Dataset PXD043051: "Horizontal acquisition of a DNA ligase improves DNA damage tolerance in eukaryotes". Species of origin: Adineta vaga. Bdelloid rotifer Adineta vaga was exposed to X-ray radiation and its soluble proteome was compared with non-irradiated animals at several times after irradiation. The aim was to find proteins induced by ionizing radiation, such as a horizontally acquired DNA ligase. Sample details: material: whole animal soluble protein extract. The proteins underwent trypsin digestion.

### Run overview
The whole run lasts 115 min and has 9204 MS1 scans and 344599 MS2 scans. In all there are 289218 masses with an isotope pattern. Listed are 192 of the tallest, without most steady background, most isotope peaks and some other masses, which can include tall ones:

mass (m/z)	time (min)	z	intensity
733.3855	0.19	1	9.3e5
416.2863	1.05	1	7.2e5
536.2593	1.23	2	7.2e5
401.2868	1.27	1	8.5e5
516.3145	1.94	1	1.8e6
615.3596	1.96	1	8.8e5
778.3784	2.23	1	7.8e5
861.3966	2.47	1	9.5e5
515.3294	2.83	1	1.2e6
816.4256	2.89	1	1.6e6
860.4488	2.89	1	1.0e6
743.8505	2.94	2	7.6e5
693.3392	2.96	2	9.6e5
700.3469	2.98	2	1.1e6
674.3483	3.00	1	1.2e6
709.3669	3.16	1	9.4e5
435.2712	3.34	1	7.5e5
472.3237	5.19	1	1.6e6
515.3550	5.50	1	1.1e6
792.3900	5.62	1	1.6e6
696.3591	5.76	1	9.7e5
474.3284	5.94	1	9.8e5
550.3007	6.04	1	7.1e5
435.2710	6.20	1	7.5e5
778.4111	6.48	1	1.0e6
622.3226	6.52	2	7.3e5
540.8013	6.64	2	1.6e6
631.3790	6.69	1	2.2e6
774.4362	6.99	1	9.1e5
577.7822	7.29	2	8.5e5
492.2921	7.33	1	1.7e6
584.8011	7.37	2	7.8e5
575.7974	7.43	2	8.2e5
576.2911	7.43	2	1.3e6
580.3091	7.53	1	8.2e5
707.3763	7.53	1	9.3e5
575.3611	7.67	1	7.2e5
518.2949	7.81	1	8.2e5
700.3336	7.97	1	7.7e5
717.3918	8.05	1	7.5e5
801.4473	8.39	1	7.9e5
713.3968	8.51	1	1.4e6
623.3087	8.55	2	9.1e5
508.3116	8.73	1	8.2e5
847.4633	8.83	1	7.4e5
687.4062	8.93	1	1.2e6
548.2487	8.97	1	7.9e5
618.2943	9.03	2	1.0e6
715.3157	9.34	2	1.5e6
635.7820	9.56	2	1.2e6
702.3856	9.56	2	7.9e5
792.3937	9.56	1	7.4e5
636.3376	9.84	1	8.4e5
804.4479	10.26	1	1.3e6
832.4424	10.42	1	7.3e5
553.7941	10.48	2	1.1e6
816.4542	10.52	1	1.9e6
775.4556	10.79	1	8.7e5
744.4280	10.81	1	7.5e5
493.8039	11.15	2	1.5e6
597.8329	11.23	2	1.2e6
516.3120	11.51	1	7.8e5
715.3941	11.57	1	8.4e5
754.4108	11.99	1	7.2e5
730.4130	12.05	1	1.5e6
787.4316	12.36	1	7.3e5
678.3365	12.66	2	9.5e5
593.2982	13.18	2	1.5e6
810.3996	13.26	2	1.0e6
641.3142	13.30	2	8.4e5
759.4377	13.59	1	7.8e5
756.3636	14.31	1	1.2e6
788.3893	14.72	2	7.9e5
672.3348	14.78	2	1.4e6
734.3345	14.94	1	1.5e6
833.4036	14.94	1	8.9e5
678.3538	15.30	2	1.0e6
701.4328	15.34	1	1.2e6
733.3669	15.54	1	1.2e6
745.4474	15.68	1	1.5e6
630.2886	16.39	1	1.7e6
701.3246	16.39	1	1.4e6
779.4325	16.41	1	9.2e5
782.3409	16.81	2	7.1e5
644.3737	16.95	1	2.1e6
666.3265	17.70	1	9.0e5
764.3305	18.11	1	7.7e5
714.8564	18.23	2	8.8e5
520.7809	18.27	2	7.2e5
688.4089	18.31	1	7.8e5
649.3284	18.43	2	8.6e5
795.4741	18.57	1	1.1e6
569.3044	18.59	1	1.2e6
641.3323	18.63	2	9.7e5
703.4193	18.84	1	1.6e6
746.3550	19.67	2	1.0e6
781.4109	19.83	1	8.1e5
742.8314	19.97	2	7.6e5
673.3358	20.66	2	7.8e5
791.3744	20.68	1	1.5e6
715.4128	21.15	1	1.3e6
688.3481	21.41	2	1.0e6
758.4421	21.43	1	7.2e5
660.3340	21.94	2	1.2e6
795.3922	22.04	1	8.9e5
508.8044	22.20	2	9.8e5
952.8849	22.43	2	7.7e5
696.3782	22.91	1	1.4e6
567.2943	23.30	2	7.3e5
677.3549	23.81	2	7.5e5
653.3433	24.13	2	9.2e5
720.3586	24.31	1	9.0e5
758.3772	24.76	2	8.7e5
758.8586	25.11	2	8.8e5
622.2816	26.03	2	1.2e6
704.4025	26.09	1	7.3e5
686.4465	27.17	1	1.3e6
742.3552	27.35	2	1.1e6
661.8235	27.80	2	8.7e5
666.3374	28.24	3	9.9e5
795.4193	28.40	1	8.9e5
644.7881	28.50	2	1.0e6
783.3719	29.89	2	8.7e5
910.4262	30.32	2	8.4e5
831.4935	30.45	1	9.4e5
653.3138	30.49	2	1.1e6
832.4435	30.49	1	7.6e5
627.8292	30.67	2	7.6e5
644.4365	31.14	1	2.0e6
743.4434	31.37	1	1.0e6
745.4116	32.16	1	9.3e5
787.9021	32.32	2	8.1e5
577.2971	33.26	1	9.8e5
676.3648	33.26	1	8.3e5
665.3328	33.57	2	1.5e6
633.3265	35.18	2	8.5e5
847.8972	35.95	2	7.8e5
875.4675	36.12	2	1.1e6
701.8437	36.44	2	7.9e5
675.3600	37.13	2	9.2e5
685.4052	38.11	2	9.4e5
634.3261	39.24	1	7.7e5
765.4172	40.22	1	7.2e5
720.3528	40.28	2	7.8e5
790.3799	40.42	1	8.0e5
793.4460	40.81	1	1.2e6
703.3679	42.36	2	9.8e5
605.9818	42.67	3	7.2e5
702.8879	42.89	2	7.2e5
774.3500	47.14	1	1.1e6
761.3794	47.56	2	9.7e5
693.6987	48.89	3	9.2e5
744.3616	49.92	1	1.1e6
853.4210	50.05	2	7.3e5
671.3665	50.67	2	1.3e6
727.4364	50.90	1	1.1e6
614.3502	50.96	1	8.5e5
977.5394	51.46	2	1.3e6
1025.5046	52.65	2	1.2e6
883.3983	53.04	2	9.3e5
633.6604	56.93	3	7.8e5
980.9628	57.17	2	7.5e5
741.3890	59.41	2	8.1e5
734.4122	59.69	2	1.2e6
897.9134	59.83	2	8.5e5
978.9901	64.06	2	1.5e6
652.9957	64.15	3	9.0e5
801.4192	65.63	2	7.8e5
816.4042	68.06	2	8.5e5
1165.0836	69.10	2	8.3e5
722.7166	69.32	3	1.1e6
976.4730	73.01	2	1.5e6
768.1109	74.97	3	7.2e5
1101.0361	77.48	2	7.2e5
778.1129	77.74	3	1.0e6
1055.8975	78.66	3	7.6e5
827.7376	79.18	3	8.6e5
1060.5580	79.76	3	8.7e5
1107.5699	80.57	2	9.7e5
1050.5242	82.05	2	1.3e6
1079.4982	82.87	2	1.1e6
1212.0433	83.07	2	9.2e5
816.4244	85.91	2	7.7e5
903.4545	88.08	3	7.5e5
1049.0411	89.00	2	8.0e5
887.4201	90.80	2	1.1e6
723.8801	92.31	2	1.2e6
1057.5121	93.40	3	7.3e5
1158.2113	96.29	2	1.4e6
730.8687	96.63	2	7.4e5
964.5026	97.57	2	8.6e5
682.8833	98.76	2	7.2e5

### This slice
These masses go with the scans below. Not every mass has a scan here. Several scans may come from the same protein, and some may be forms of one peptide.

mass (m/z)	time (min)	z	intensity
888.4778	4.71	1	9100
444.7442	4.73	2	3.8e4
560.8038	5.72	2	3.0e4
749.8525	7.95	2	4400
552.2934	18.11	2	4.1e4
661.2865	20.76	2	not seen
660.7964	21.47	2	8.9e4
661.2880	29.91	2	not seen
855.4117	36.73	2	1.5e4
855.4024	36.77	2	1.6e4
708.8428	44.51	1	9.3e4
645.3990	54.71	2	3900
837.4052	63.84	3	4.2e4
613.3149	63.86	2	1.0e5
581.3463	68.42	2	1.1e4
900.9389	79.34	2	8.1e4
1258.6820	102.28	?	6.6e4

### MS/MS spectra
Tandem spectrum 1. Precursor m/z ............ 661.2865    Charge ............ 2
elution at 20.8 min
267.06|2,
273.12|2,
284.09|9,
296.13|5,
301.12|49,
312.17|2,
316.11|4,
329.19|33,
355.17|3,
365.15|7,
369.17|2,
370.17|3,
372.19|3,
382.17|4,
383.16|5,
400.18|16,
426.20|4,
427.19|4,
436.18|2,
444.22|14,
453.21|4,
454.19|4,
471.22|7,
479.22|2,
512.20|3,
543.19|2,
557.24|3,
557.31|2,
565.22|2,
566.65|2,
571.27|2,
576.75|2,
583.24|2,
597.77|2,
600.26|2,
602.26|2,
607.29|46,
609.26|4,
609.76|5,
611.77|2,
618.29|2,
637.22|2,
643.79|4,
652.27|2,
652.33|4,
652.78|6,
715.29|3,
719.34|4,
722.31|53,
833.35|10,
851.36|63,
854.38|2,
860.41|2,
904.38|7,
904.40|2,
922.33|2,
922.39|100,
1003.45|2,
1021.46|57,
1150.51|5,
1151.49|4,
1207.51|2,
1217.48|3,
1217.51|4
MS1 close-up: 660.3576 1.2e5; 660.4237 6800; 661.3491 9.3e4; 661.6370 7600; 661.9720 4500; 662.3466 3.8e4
What each peak is: 329.19 y3, 444.22 y4, 607.29 y5, 722.31 y6, 851.36 y7, 922.39 y8, 1021.46 y9, 1150.51 y10, 1207.51 y11, 301.12 b3, 400.18 b4, 471.22 b5, 600.26 b6, 715.29 b7, 312.17 y3-NH3, 427.19 y4-NH3, 833.35 y7-H2O, 904.38 y8-H2O, 1003.45 y9-H2O, 284.09 b3-NH3, 382.17 b4-H2O, 383.16 b4-NH3, 453.21 b5-H2O, 454.19 b5-NH3, 583.24 b6-NH3, 273.12 a3, 372.19 a4, 652.78 precursor-NH3(2+), 316.11 int(AED)
Top candidate: NGEVAEDYN[Deamidated]GPR (secure, 99%)
Source protein: Protein disulfide-isomerase (EDS130_LOCUS7057, A0A815D8A1, Adineta ricciae)

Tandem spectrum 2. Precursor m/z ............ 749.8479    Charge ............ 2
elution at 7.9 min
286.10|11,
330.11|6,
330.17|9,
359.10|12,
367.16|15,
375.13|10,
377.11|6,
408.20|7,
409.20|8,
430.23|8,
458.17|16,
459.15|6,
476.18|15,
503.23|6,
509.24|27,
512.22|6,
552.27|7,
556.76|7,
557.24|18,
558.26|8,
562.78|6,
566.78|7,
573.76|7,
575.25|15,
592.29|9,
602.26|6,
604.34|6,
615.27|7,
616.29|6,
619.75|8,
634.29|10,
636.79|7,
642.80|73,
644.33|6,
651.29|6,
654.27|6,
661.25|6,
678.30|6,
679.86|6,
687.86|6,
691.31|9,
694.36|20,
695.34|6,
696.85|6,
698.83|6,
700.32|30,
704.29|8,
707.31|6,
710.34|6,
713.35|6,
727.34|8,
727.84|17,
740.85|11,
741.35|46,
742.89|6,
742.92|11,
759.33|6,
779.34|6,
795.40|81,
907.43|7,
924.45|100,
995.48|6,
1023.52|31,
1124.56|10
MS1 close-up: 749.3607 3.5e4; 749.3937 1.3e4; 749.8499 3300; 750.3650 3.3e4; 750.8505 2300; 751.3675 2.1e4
What each peak is: 408.20 y3, 509.24 y4, 694.36 y5, 795.40 y6, 924.45 y7, 1023.52 y8, 1124.56 y9, 562.78 y9(2+), 642.80 y10(2+), 700.32 y11(2+), 375.13 b3, 476.18 b4, 575.25 b5, 704.29 b6, 907.43 y7-NH3, 634.29 y10-NH3(2+), 691.31 y11-H2O(2+), 458.17 b4-H2O, 557.24 b5-H2O, 740.85 precursor-H2O(2+), 330.17 int(TVE)
Top candidate: VDC[Carbamidomethyl]TVETK[Carbamidomethyl]TC[Carbamidomethyl]TK (probable, 90%)
Source protein: Protein disulfide-isomerase (EDS130_LOCUS7057, A0A815D8A1, Adineta ricciae)

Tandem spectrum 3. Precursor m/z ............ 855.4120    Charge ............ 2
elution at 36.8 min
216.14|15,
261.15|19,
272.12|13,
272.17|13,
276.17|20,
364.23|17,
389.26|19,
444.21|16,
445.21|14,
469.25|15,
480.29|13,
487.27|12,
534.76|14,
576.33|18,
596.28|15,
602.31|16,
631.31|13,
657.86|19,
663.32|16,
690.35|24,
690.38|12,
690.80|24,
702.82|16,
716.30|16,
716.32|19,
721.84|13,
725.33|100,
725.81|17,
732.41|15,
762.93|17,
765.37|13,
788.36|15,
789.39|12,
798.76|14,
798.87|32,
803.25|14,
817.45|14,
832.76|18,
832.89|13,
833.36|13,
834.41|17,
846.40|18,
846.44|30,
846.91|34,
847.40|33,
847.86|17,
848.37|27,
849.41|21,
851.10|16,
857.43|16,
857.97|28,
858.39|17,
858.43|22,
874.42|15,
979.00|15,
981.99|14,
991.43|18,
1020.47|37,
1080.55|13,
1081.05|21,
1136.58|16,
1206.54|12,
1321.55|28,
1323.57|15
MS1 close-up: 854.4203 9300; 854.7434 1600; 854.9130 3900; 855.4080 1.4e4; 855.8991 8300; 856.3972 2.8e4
What each peak is: 272.17 y2, 1020.47 y9, 1206.54 y11, 1321.55 y12, 725.33 y13(2+), 798.87 y14(2+), 389.26 b3, 690.35 b6, 833.36 y7-NH3, 716.32 y13-H2O(2+), 846.40 precursor-H2O(2+)
Top candidate: IFKN[Deamidated]GEVAEDYNGPR (favoured, 75%)
Source protein: Protein disulfide-isomerase (EDS130_LOCUS7057, A0A815D8A1, Adineta ricciae), if the peptide is right

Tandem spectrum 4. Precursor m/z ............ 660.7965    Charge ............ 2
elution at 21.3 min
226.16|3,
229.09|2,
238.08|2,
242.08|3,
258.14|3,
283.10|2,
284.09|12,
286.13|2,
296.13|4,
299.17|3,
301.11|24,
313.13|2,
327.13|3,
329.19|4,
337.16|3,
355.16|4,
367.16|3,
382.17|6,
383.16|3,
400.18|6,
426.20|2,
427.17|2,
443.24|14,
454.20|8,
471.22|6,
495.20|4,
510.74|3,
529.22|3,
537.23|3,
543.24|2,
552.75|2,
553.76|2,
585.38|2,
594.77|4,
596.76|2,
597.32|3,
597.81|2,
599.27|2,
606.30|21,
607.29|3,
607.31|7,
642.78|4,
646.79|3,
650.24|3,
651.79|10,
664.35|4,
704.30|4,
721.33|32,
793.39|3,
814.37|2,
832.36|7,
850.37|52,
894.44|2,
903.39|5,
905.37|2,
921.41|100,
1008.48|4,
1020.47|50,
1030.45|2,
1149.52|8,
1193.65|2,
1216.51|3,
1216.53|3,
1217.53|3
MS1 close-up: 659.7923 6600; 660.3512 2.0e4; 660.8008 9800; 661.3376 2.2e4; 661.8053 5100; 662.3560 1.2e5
Compared with scan 1, the neutral mass is about 0.98 Da lighter. Shared peaks include scan 1's b3, b4, b5 and y3. Shifted by that mass: scan 1's y4 to 443.24, y5 to 606.30, y6 to 721.33, y7 to 850.37, y8 to 921.41.
What each peak is: 329.19 y3, 443.24 y4, 606.30 y5, 721.33 y6, 850.37 y7, 921.41 y8, 1020.47 y9, 510.74 y9(2+), 1149.52 y10, 301.11 b3, 400.18 b4, 471.22 b5, 704.30 y6-NH3, 832.36 y7-H2O, 594.77 y11-H2O(2+), 283.10 b3-H2O, 284.09 b3-NH3, 382.17 b4-H2O, 383.16 b4-NH3, 651.79 precursor-H2O(2+)
Top candidate: NGEVAEDYNGPR (secure, 99%)
Source protein: Protein disulfide-isomerase (EDS130_LOCUS7057, A0A815D8A1, Adineta ricciae)

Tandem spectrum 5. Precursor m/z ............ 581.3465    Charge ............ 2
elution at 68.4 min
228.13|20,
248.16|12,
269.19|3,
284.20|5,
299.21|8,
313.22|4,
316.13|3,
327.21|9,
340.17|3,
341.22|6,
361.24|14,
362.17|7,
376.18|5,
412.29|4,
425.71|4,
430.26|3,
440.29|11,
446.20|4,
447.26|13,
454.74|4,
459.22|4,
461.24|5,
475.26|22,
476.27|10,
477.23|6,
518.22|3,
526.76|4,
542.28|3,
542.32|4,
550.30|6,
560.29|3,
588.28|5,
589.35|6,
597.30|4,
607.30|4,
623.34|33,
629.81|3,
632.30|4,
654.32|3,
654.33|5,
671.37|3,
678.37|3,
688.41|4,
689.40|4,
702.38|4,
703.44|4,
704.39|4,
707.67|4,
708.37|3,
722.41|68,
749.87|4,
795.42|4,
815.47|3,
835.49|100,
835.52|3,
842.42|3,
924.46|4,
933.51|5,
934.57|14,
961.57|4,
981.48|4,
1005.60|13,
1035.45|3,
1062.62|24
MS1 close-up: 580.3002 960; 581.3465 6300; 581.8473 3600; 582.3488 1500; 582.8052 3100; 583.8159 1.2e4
What each peak is: 248.16 y2, 361.24 y3, 476.27 y4, 623.34 y5, 722.41 y6, 835.49 y7, 934.57 y8, 1005.60 y9, 1062.62 y10, 228.13 b3, 327.21 b4, 440.29 b5, 704.39 y6-H2O, 412.29 a5, 284.20 int(AVI), 341.22 int(GAVI), 362.17 int(VFD), 475.26 int(IVFD), 477.23 int(FDIT)
Top candidate: VGAVIVFDITK (secure, 99%)
Source protein: SCP2 domain-containing protein (EDS130_LOCUS9681, A0A813ZIQ4, Adineta ricciae)

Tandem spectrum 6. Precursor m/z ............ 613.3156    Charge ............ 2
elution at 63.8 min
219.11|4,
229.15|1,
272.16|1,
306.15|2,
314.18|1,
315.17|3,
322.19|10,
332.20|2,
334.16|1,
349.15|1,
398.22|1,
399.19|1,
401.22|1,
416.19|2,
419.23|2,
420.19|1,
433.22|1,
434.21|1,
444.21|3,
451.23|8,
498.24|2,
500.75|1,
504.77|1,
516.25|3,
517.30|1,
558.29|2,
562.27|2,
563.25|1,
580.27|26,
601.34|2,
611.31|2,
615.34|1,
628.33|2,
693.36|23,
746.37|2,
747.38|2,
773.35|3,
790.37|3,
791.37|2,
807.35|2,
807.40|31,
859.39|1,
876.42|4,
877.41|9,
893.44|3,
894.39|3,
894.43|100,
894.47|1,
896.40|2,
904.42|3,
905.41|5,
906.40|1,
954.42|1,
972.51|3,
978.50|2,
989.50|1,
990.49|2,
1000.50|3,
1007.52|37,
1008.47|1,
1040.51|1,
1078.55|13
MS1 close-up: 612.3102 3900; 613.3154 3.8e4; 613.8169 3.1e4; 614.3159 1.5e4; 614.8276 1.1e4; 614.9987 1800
What each peak is: -
Top candidate: no confident match

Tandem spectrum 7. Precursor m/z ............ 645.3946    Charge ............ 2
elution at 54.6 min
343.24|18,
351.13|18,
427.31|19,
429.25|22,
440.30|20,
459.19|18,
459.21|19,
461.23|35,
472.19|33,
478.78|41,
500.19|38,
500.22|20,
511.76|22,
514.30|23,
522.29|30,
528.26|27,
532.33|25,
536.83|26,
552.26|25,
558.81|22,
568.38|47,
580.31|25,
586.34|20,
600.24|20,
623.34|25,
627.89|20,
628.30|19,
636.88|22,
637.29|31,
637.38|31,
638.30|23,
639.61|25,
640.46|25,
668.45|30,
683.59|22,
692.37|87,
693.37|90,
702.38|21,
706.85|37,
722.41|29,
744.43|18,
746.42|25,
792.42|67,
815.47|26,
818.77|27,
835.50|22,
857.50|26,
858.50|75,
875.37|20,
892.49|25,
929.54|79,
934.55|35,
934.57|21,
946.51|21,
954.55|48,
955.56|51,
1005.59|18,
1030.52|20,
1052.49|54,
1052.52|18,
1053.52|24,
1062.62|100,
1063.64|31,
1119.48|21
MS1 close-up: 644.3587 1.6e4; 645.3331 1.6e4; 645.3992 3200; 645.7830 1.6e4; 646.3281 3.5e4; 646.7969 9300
Compared with scan 5, the neutral mass is about 128.10 Da heavier. Shared peaks include that scan's y5, y6, y7, y8, y9 and y10. Shifted by that mass: scan 5's b5 to 568.38 (b6 here).
What each peak is: 623.34 y5, 722.41 y6, 835.50 y7, 934.57 y8, 1005.59 y9, 1062.62 y10, 568.38 b6, 929.54 b9, 636.88 precursor-NH3(2+), 637.38 precursor-NH3(2+)+i
Top candidate: KVGAVIVFDITK (secure, 99%)
Source protein: SCP2 domain-containing protein (EDS130_LOCUS9681, A0A813ZIQ4, Adineta ricciae)

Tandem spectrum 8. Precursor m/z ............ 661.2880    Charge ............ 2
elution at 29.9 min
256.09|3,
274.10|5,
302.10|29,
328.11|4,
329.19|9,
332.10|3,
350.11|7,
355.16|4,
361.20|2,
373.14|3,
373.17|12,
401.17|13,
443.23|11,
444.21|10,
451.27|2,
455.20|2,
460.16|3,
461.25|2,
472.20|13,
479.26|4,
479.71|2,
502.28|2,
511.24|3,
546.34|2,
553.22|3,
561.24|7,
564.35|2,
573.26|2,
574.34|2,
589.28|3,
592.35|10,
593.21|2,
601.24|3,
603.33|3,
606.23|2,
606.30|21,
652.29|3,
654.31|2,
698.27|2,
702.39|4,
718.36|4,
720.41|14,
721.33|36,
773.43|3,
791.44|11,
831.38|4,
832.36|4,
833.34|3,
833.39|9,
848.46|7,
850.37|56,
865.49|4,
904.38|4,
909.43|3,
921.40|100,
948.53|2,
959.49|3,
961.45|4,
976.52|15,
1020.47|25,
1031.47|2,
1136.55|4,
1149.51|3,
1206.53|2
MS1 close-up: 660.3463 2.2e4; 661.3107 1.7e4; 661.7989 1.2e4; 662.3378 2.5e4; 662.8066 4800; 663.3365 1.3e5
Relative to scan 4, the neutral mass is about 0.98 Da heavier. Shared peaks include that scan's y3, y4, y5, y6, y7, y8, y9 and y10. Moved by the same mass: scan 4's b3 to 302.10, b4 to 401.17, b5 to 472.20.
What each peak is: 329.19 y3, 443.23 y4, 606.30 y5, 721.33 y6, 850.37 y7, 921.40 y8, 1020.47 y9, 1149.51 y10, 1206.53 y11, 302.10 b3, 401.17 b4, 472.20 b5, 601.24 b6, 589.28 y5-NH3, 832.36 y7-H2O, 833.34 y7-NH3, 904.38 y8-NH3, 698.27 b7-H2O, 274.10 a3, 373.17 a4, 652.29 precursor-H2O(2+)
Top candidate: N[Deamidated]GEVAEDYNGPR (secure, 99%)
Source protein: Protein disulfide-isomerase (EDS130_LOCUS7057, A0A815D8A1, Adineta ricciae)

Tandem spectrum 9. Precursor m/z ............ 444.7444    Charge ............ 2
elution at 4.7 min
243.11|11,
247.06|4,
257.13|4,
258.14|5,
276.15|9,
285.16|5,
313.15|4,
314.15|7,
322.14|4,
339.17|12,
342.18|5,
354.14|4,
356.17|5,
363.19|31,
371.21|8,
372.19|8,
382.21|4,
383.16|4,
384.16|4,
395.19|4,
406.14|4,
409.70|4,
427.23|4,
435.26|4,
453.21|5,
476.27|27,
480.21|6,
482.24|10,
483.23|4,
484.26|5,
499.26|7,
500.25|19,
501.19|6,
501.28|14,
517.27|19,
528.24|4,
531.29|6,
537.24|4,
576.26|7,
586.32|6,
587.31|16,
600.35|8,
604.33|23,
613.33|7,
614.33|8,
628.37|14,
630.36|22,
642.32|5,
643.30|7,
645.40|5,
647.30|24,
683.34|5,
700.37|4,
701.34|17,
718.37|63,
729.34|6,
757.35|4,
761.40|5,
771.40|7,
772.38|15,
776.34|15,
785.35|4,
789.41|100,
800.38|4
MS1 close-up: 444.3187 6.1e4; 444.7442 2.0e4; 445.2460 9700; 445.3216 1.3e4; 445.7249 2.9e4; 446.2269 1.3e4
What each peak is: 276.15 y2, 363.19 y3, 476.27 y4, 604.33 y5, 718.37 y6, 789.41 y7, 285.16 b3, 613.33 b6, 258.14 y2-H2O, 586.32 y5-H2O, 587.31 y5-NH3, 700.37 y6-H2O, 701.34 y6-NH3, 771.40 y7-H2O, 772.38 y7-NH3, 243.11 int(NQ), 314.15 int(ANQ), 427.23 int(ANQL)
Top candidate: VANQLSEK (secure, 98%)
Source protein: Protein disulfide-isomerase (EDS130_LOCUS7057, A0A815D8A1, Adineta ricciae)

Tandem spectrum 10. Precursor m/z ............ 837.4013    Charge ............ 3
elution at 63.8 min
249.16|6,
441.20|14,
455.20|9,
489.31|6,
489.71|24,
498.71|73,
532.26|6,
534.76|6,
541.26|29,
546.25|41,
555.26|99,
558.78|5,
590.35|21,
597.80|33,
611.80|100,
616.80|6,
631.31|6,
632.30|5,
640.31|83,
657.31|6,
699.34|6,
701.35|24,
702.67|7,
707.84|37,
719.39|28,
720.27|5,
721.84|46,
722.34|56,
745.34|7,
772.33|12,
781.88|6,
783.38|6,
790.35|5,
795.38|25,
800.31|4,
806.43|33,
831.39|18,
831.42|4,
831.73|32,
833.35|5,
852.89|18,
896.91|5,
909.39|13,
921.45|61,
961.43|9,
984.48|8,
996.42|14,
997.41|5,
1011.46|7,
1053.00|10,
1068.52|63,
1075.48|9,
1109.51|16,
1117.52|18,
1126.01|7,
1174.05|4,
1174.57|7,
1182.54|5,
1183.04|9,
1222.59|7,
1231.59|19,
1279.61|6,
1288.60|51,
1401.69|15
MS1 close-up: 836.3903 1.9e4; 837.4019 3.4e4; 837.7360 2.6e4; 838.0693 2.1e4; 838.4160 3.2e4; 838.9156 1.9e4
What each peak is: -
Top candidate: unknown

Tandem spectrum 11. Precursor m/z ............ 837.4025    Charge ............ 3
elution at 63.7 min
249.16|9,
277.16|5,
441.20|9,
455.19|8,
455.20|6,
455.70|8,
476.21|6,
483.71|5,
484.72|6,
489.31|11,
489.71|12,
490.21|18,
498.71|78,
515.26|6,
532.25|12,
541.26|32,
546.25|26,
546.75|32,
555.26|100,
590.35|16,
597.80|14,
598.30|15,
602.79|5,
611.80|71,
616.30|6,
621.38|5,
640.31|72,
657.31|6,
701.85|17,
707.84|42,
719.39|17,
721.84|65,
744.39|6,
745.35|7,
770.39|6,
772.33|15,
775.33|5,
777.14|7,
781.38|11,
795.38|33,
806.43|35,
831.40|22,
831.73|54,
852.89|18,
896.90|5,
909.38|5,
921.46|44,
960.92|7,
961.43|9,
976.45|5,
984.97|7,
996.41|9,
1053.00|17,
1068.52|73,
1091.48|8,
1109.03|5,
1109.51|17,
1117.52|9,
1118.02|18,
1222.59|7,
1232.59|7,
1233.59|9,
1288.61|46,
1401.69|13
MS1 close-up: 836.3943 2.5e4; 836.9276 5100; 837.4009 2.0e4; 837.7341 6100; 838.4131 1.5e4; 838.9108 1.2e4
What each peak is: -
Top candidate: unidentified

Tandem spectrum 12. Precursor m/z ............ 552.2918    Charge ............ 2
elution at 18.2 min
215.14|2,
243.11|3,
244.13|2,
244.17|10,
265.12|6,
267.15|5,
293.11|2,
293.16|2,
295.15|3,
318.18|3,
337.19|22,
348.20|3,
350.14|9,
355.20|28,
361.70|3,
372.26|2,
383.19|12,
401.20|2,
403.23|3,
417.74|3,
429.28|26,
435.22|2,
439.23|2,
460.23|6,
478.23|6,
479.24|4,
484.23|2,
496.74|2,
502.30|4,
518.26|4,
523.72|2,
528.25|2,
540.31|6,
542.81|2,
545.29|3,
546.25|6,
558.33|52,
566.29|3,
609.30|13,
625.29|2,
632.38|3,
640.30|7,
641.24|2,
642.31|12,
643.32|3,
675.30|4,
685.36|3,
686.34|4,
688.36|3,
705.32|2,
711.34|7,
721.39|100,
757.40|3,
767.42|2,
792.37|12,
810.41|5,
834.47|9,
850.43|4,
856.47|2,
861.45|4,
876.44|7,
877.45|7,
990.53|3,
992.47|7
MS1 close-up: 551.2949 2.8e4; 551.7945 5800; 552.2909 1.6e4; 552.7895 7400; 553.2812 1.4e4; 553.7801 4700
What each peak is: 244.17 y2, 372.26 y3, 429.28 y4, 558.33 y5, 721.39 y6, 834.47 y7, 417.74 y7(2+), 383.19 b4, 546.25 b5, 675.30 b6, 479.24 b9(2+), 540.31 y5-H2O, 528.25 b5-H2O, 355.20 a4, 215.14 int(TI), 350.14 int(YEG)
Top candidate: [Gln->pyro-Glu]-QGTIYEGKPK (probable, 95%)
Source protein: SCP2 domain-containing protein (EDS130_LOCUS9681, A0A813ZIQ4, Adineta ricciae)

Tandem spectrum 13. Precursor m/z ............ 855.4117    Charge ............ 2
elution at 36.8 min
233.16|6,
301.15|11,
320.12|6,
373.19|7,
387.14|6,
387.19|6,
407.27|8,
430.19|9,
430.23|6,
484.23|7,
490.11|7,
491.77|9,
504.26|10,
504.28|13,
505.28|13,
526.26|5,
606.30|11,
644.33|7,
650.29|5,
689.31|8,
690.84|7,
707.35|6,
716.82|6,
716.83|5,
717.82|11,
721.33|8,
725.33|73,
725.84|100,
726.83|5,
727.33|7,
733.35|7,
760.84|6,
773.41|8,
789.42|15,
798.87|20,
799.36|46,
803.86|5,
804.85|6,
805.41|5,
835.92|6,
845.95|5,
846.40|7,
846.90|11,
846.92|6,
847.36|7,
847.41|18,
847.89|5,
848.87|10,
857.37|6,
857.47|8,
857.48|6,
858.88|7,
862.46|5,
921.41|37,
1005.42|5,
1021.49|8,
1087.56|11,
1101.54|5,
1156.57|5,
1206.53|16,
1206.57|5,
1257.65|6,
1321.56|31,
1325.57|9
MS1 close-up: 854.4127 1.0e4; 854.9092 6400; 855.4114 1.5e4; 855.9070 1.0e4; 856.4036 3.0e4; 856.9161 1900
Against scan 8, this peptide measures about 388.25 Da heavier. The peaks in common include that scan's y5, y6, y8 and y11. Shifted by that mass: that scan's b4 to 789.42 (b7 here).
What each peak is: 606.30 y5, 721.33 y6, 921.41 y8, 1206.53 y11, 1321.56 y12, 725.33 y13(2+), 798.87 y14(2+), 504.28 b4, 789.42 b7, 716.82 y13-NH3(2+), 233.16 a2, 846.40 precursor-H2O(2+), 846.90 precursor-NH3(2+), 301.15 int(KN[Deamidated]G), 430.19 int(KN[Deamidated]GE), 725.84 y13(2+)+i, 847.41 precursor-NH3(2+)+i
Top candidate: IFKN[Deamidated]GEVAEDYNGPR (secure, 99%)
Source protein: Protein disulfide-isomerase (EDS130_LOCUS7057, A0A815D8A1, Adineta ricciae)

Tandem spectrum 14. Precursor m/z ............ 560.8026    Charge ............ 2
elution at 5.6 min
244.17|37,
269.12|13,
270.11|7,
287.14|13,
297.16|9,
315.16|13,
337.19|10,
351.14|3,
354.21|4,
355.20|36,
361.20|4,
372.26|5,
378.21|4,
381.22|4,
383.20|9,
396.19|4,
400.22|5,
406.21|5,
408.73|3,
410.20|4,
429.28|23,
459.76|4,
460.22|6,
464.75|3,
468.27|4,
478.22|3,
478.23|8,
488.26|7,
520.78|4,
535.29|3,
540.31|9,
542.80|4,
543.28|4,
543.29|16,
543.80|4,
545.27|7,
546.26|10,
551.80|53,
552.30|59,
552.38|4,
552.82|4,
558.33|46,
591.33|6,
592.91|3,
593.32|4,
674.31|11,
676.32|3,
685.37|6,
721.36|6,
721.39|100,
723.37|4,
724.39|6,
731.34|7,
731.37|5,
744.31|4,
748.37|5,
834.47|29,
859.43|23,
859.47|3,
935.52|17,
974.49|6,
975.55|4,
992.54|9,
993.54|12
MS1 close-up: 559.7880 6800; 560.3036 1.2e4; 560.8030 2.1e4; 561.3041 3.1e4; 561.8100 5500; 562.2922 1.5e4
Against scan 12, the neutral mass is about 17.02 Da heavier. Recurring here: that scan's y2, y3, y4, y5, y6 and y7. Shifted by that mass: that scan's b4 to 400.22.
What each peak is: 244.17 y2, 372.26 y3, 429.28 y4, 558.33 y5, 721.39 y6, 361.20 y6(2+), 834.47 y7, 935.52 y8, 468.27 y8(2+), 992.54 y9, 287.14 b3, 400.22 b4, 974.49 b9, 540.31 y5-H2O, 408.73 y7-H2O(2+), 488.26 y9-NH3(2+), 269.12 b3-H2O, 270.11 b3-NH3, 545.27 b5-H2O, 546.26 b5-NH3, 674.31 b6-H2O, 731.34 b7-H2O, 859.43 b8-H2O, 551.80 precursor-H2O(2+), 552.30 precursor-NH3(2+), 297.16 int(EGK-H2O), 315.16 int(EGK), 378.21 int(TIY), 478.23 int(YEGK), 993.54 y9+i
Top candidate: QGTIYEGKPK (probable, 95%)
Source protein: SCP2 domain-containing protein (EDS130_LOCUS9681, A0A813ZIQ4, Adineta ricciae)

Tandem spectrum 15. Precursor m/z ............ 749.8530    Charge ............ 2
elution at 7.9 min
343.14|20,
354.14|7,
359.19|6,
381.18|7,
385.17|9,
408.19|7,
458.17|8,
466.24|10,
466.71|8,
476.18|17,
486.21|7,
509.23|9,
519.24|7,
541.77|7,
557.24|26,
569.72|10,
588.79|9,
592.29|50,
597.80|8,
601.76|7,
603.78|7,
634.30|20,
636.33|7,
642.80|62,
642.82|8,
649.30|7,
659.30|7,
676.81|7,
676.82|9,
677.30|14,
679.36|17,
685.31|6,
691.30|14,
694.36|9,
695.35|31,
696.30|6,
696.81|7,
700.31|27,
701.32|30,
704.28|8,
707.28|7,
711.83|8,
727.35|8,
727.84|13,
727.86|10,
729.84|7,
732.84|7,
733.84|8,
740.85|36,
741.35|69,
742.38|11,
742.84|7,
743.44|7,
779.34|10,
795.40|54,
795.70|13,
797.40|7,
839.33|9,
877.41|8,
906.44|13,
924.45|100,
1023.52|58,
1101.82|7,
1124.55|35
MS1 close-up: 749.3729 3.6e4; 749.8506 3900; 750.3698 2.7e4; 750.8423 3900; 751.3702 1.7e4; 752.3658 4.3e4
The same precursor as scan 2 and at about the same time. Shared peaks include that scan's y4, y5, y6, y7, y8, y9, y10(2+) and y11(2+).
What each peak is: 408.19 y3, 509.23 y4, 694.36 y5, 795.40 y6, 924.45 y7, 1023.52 y8, 1124.55 y9, 642.80 y10(2+), 700.31 y11(2+), 476.18 b4, 704.28 b6, 676.81 b11(2+), 906.44 y7-H2O, 634.30 y10-NH3(2+), 691.30 y11-H2O(2+), 458.17 b4-H2O, 557.24 b5-H2O, 740.85 precursor-H2O(2+)
Top candidate: VDC[Carbamidomethyl]TVETK[Carbamidomethyl]TC[Carbamidomethyl]TK (probable, 90%)
Source protein: Protein disulfide-isomerase (EDS130_LOCUS7057, A0A815D8A1, Adineta ricciae)

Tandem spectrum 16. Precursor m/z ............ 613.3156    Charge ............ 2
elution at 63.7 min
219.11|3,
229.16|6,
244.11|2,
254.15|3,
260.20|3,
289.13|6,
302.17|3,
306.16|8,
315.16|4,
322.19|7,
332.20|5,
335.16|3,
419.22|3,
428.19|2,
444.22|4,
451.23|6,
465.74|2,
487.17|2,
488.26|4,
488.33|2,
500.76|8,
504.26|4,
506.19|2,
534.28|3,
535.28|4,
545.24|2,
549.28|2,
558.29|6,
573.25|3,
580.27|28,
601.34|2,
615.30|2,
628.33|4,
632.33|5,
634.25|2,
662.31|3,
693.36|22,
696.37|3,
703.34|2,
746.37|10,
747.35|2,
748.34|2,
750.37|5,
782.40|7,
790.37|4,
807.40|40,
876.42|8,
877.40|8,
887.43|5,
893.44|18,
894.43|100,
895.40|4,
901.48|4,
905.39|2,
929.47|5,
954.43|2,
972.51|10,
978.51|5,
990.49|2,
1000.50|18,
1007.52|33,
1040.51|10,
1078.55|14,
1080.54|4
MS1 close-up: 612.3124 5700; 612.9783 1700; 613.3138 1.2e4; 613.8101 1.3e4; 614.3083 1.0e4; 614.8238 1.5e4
What each peak is: -
Top candidate: none found

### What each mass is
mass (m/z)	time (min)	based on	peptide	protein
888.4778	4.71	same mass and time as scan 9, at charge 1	VANQLSEK	Protein disulfide-isomerase (A0A815D8A1)
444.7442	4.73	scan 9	VANQLSEK	Protein disulfide-isomerase (A0A815D8A1)
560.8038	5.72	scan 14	QGTIYEGKPK	SCP2 domain-containing protein (A0A813ZIQ4)
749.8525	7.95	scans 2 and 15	VDC[Carbamidomethyl]TVETK[Carbamidomethyl]TC[Carbamidomethyl]TK	Protein disulfide-isomerase (A0A815D8A1)
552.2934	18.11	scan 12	[Gln->pyro-Glu]-QGTIYEGKPK	SCP2 domain-containing protein (A0A813ZIQ4)
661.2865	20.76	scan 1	NGEVAEDYN[Deamidated]GPR	Protein disulfide-isomerase (A0A815D8A1)
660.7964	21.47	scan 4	NGEVAEDYNGPR	Protein disulfide-isomerase (A0A815D8A1)
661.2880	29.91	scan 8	N[Deamidated]GEVAEDYNGPR	Protein disulfide-isomerase (A0A815D8A1)
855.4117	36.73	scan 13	IFKN[Deamidated]GEVAEDYNGPR	Protein disulfide-isomerase (A0A815D8A1)
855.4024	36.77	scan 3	IFKN[Deamidated]GEVAEDYNGPR (uncertain)	Protein disulfide-isomerase (A0A815D8A1), if the peptide is right
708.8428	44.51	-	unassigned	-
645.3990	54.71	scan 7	KVGAVIVFDITK	SCP2 domain-containing protein (A0A813ZIQ4)
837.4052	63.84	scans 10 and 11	unassigned	-
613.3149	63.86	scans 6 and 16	unassigned	-
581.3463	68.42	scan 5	VGAVIVFDITK	SCP2 domain-containing protein (A0A813ZIQ4)
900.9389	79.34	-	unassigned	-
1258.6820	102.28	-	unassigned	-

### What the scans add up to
- Scans 1, 2, 4, 8, 9, 13 and 15: 4 peptides of Protein disulfide-isomerase (EDS130_LOCUS7057, A0A815D8A1, Adineta ricciae). These scans cover residues 78-89, 100-114 and 169-176 of its 492 residues. Scan 3 may belong here too.
- Scans 5, 7, 12 and 14: 3 peptides of SCP2 domain-containing protein (EDS130_LOCUS9681, A0A813ZIQ4, Adineta ricciae). These scans cover residues 28-39 and 53-62 of its 428 residues.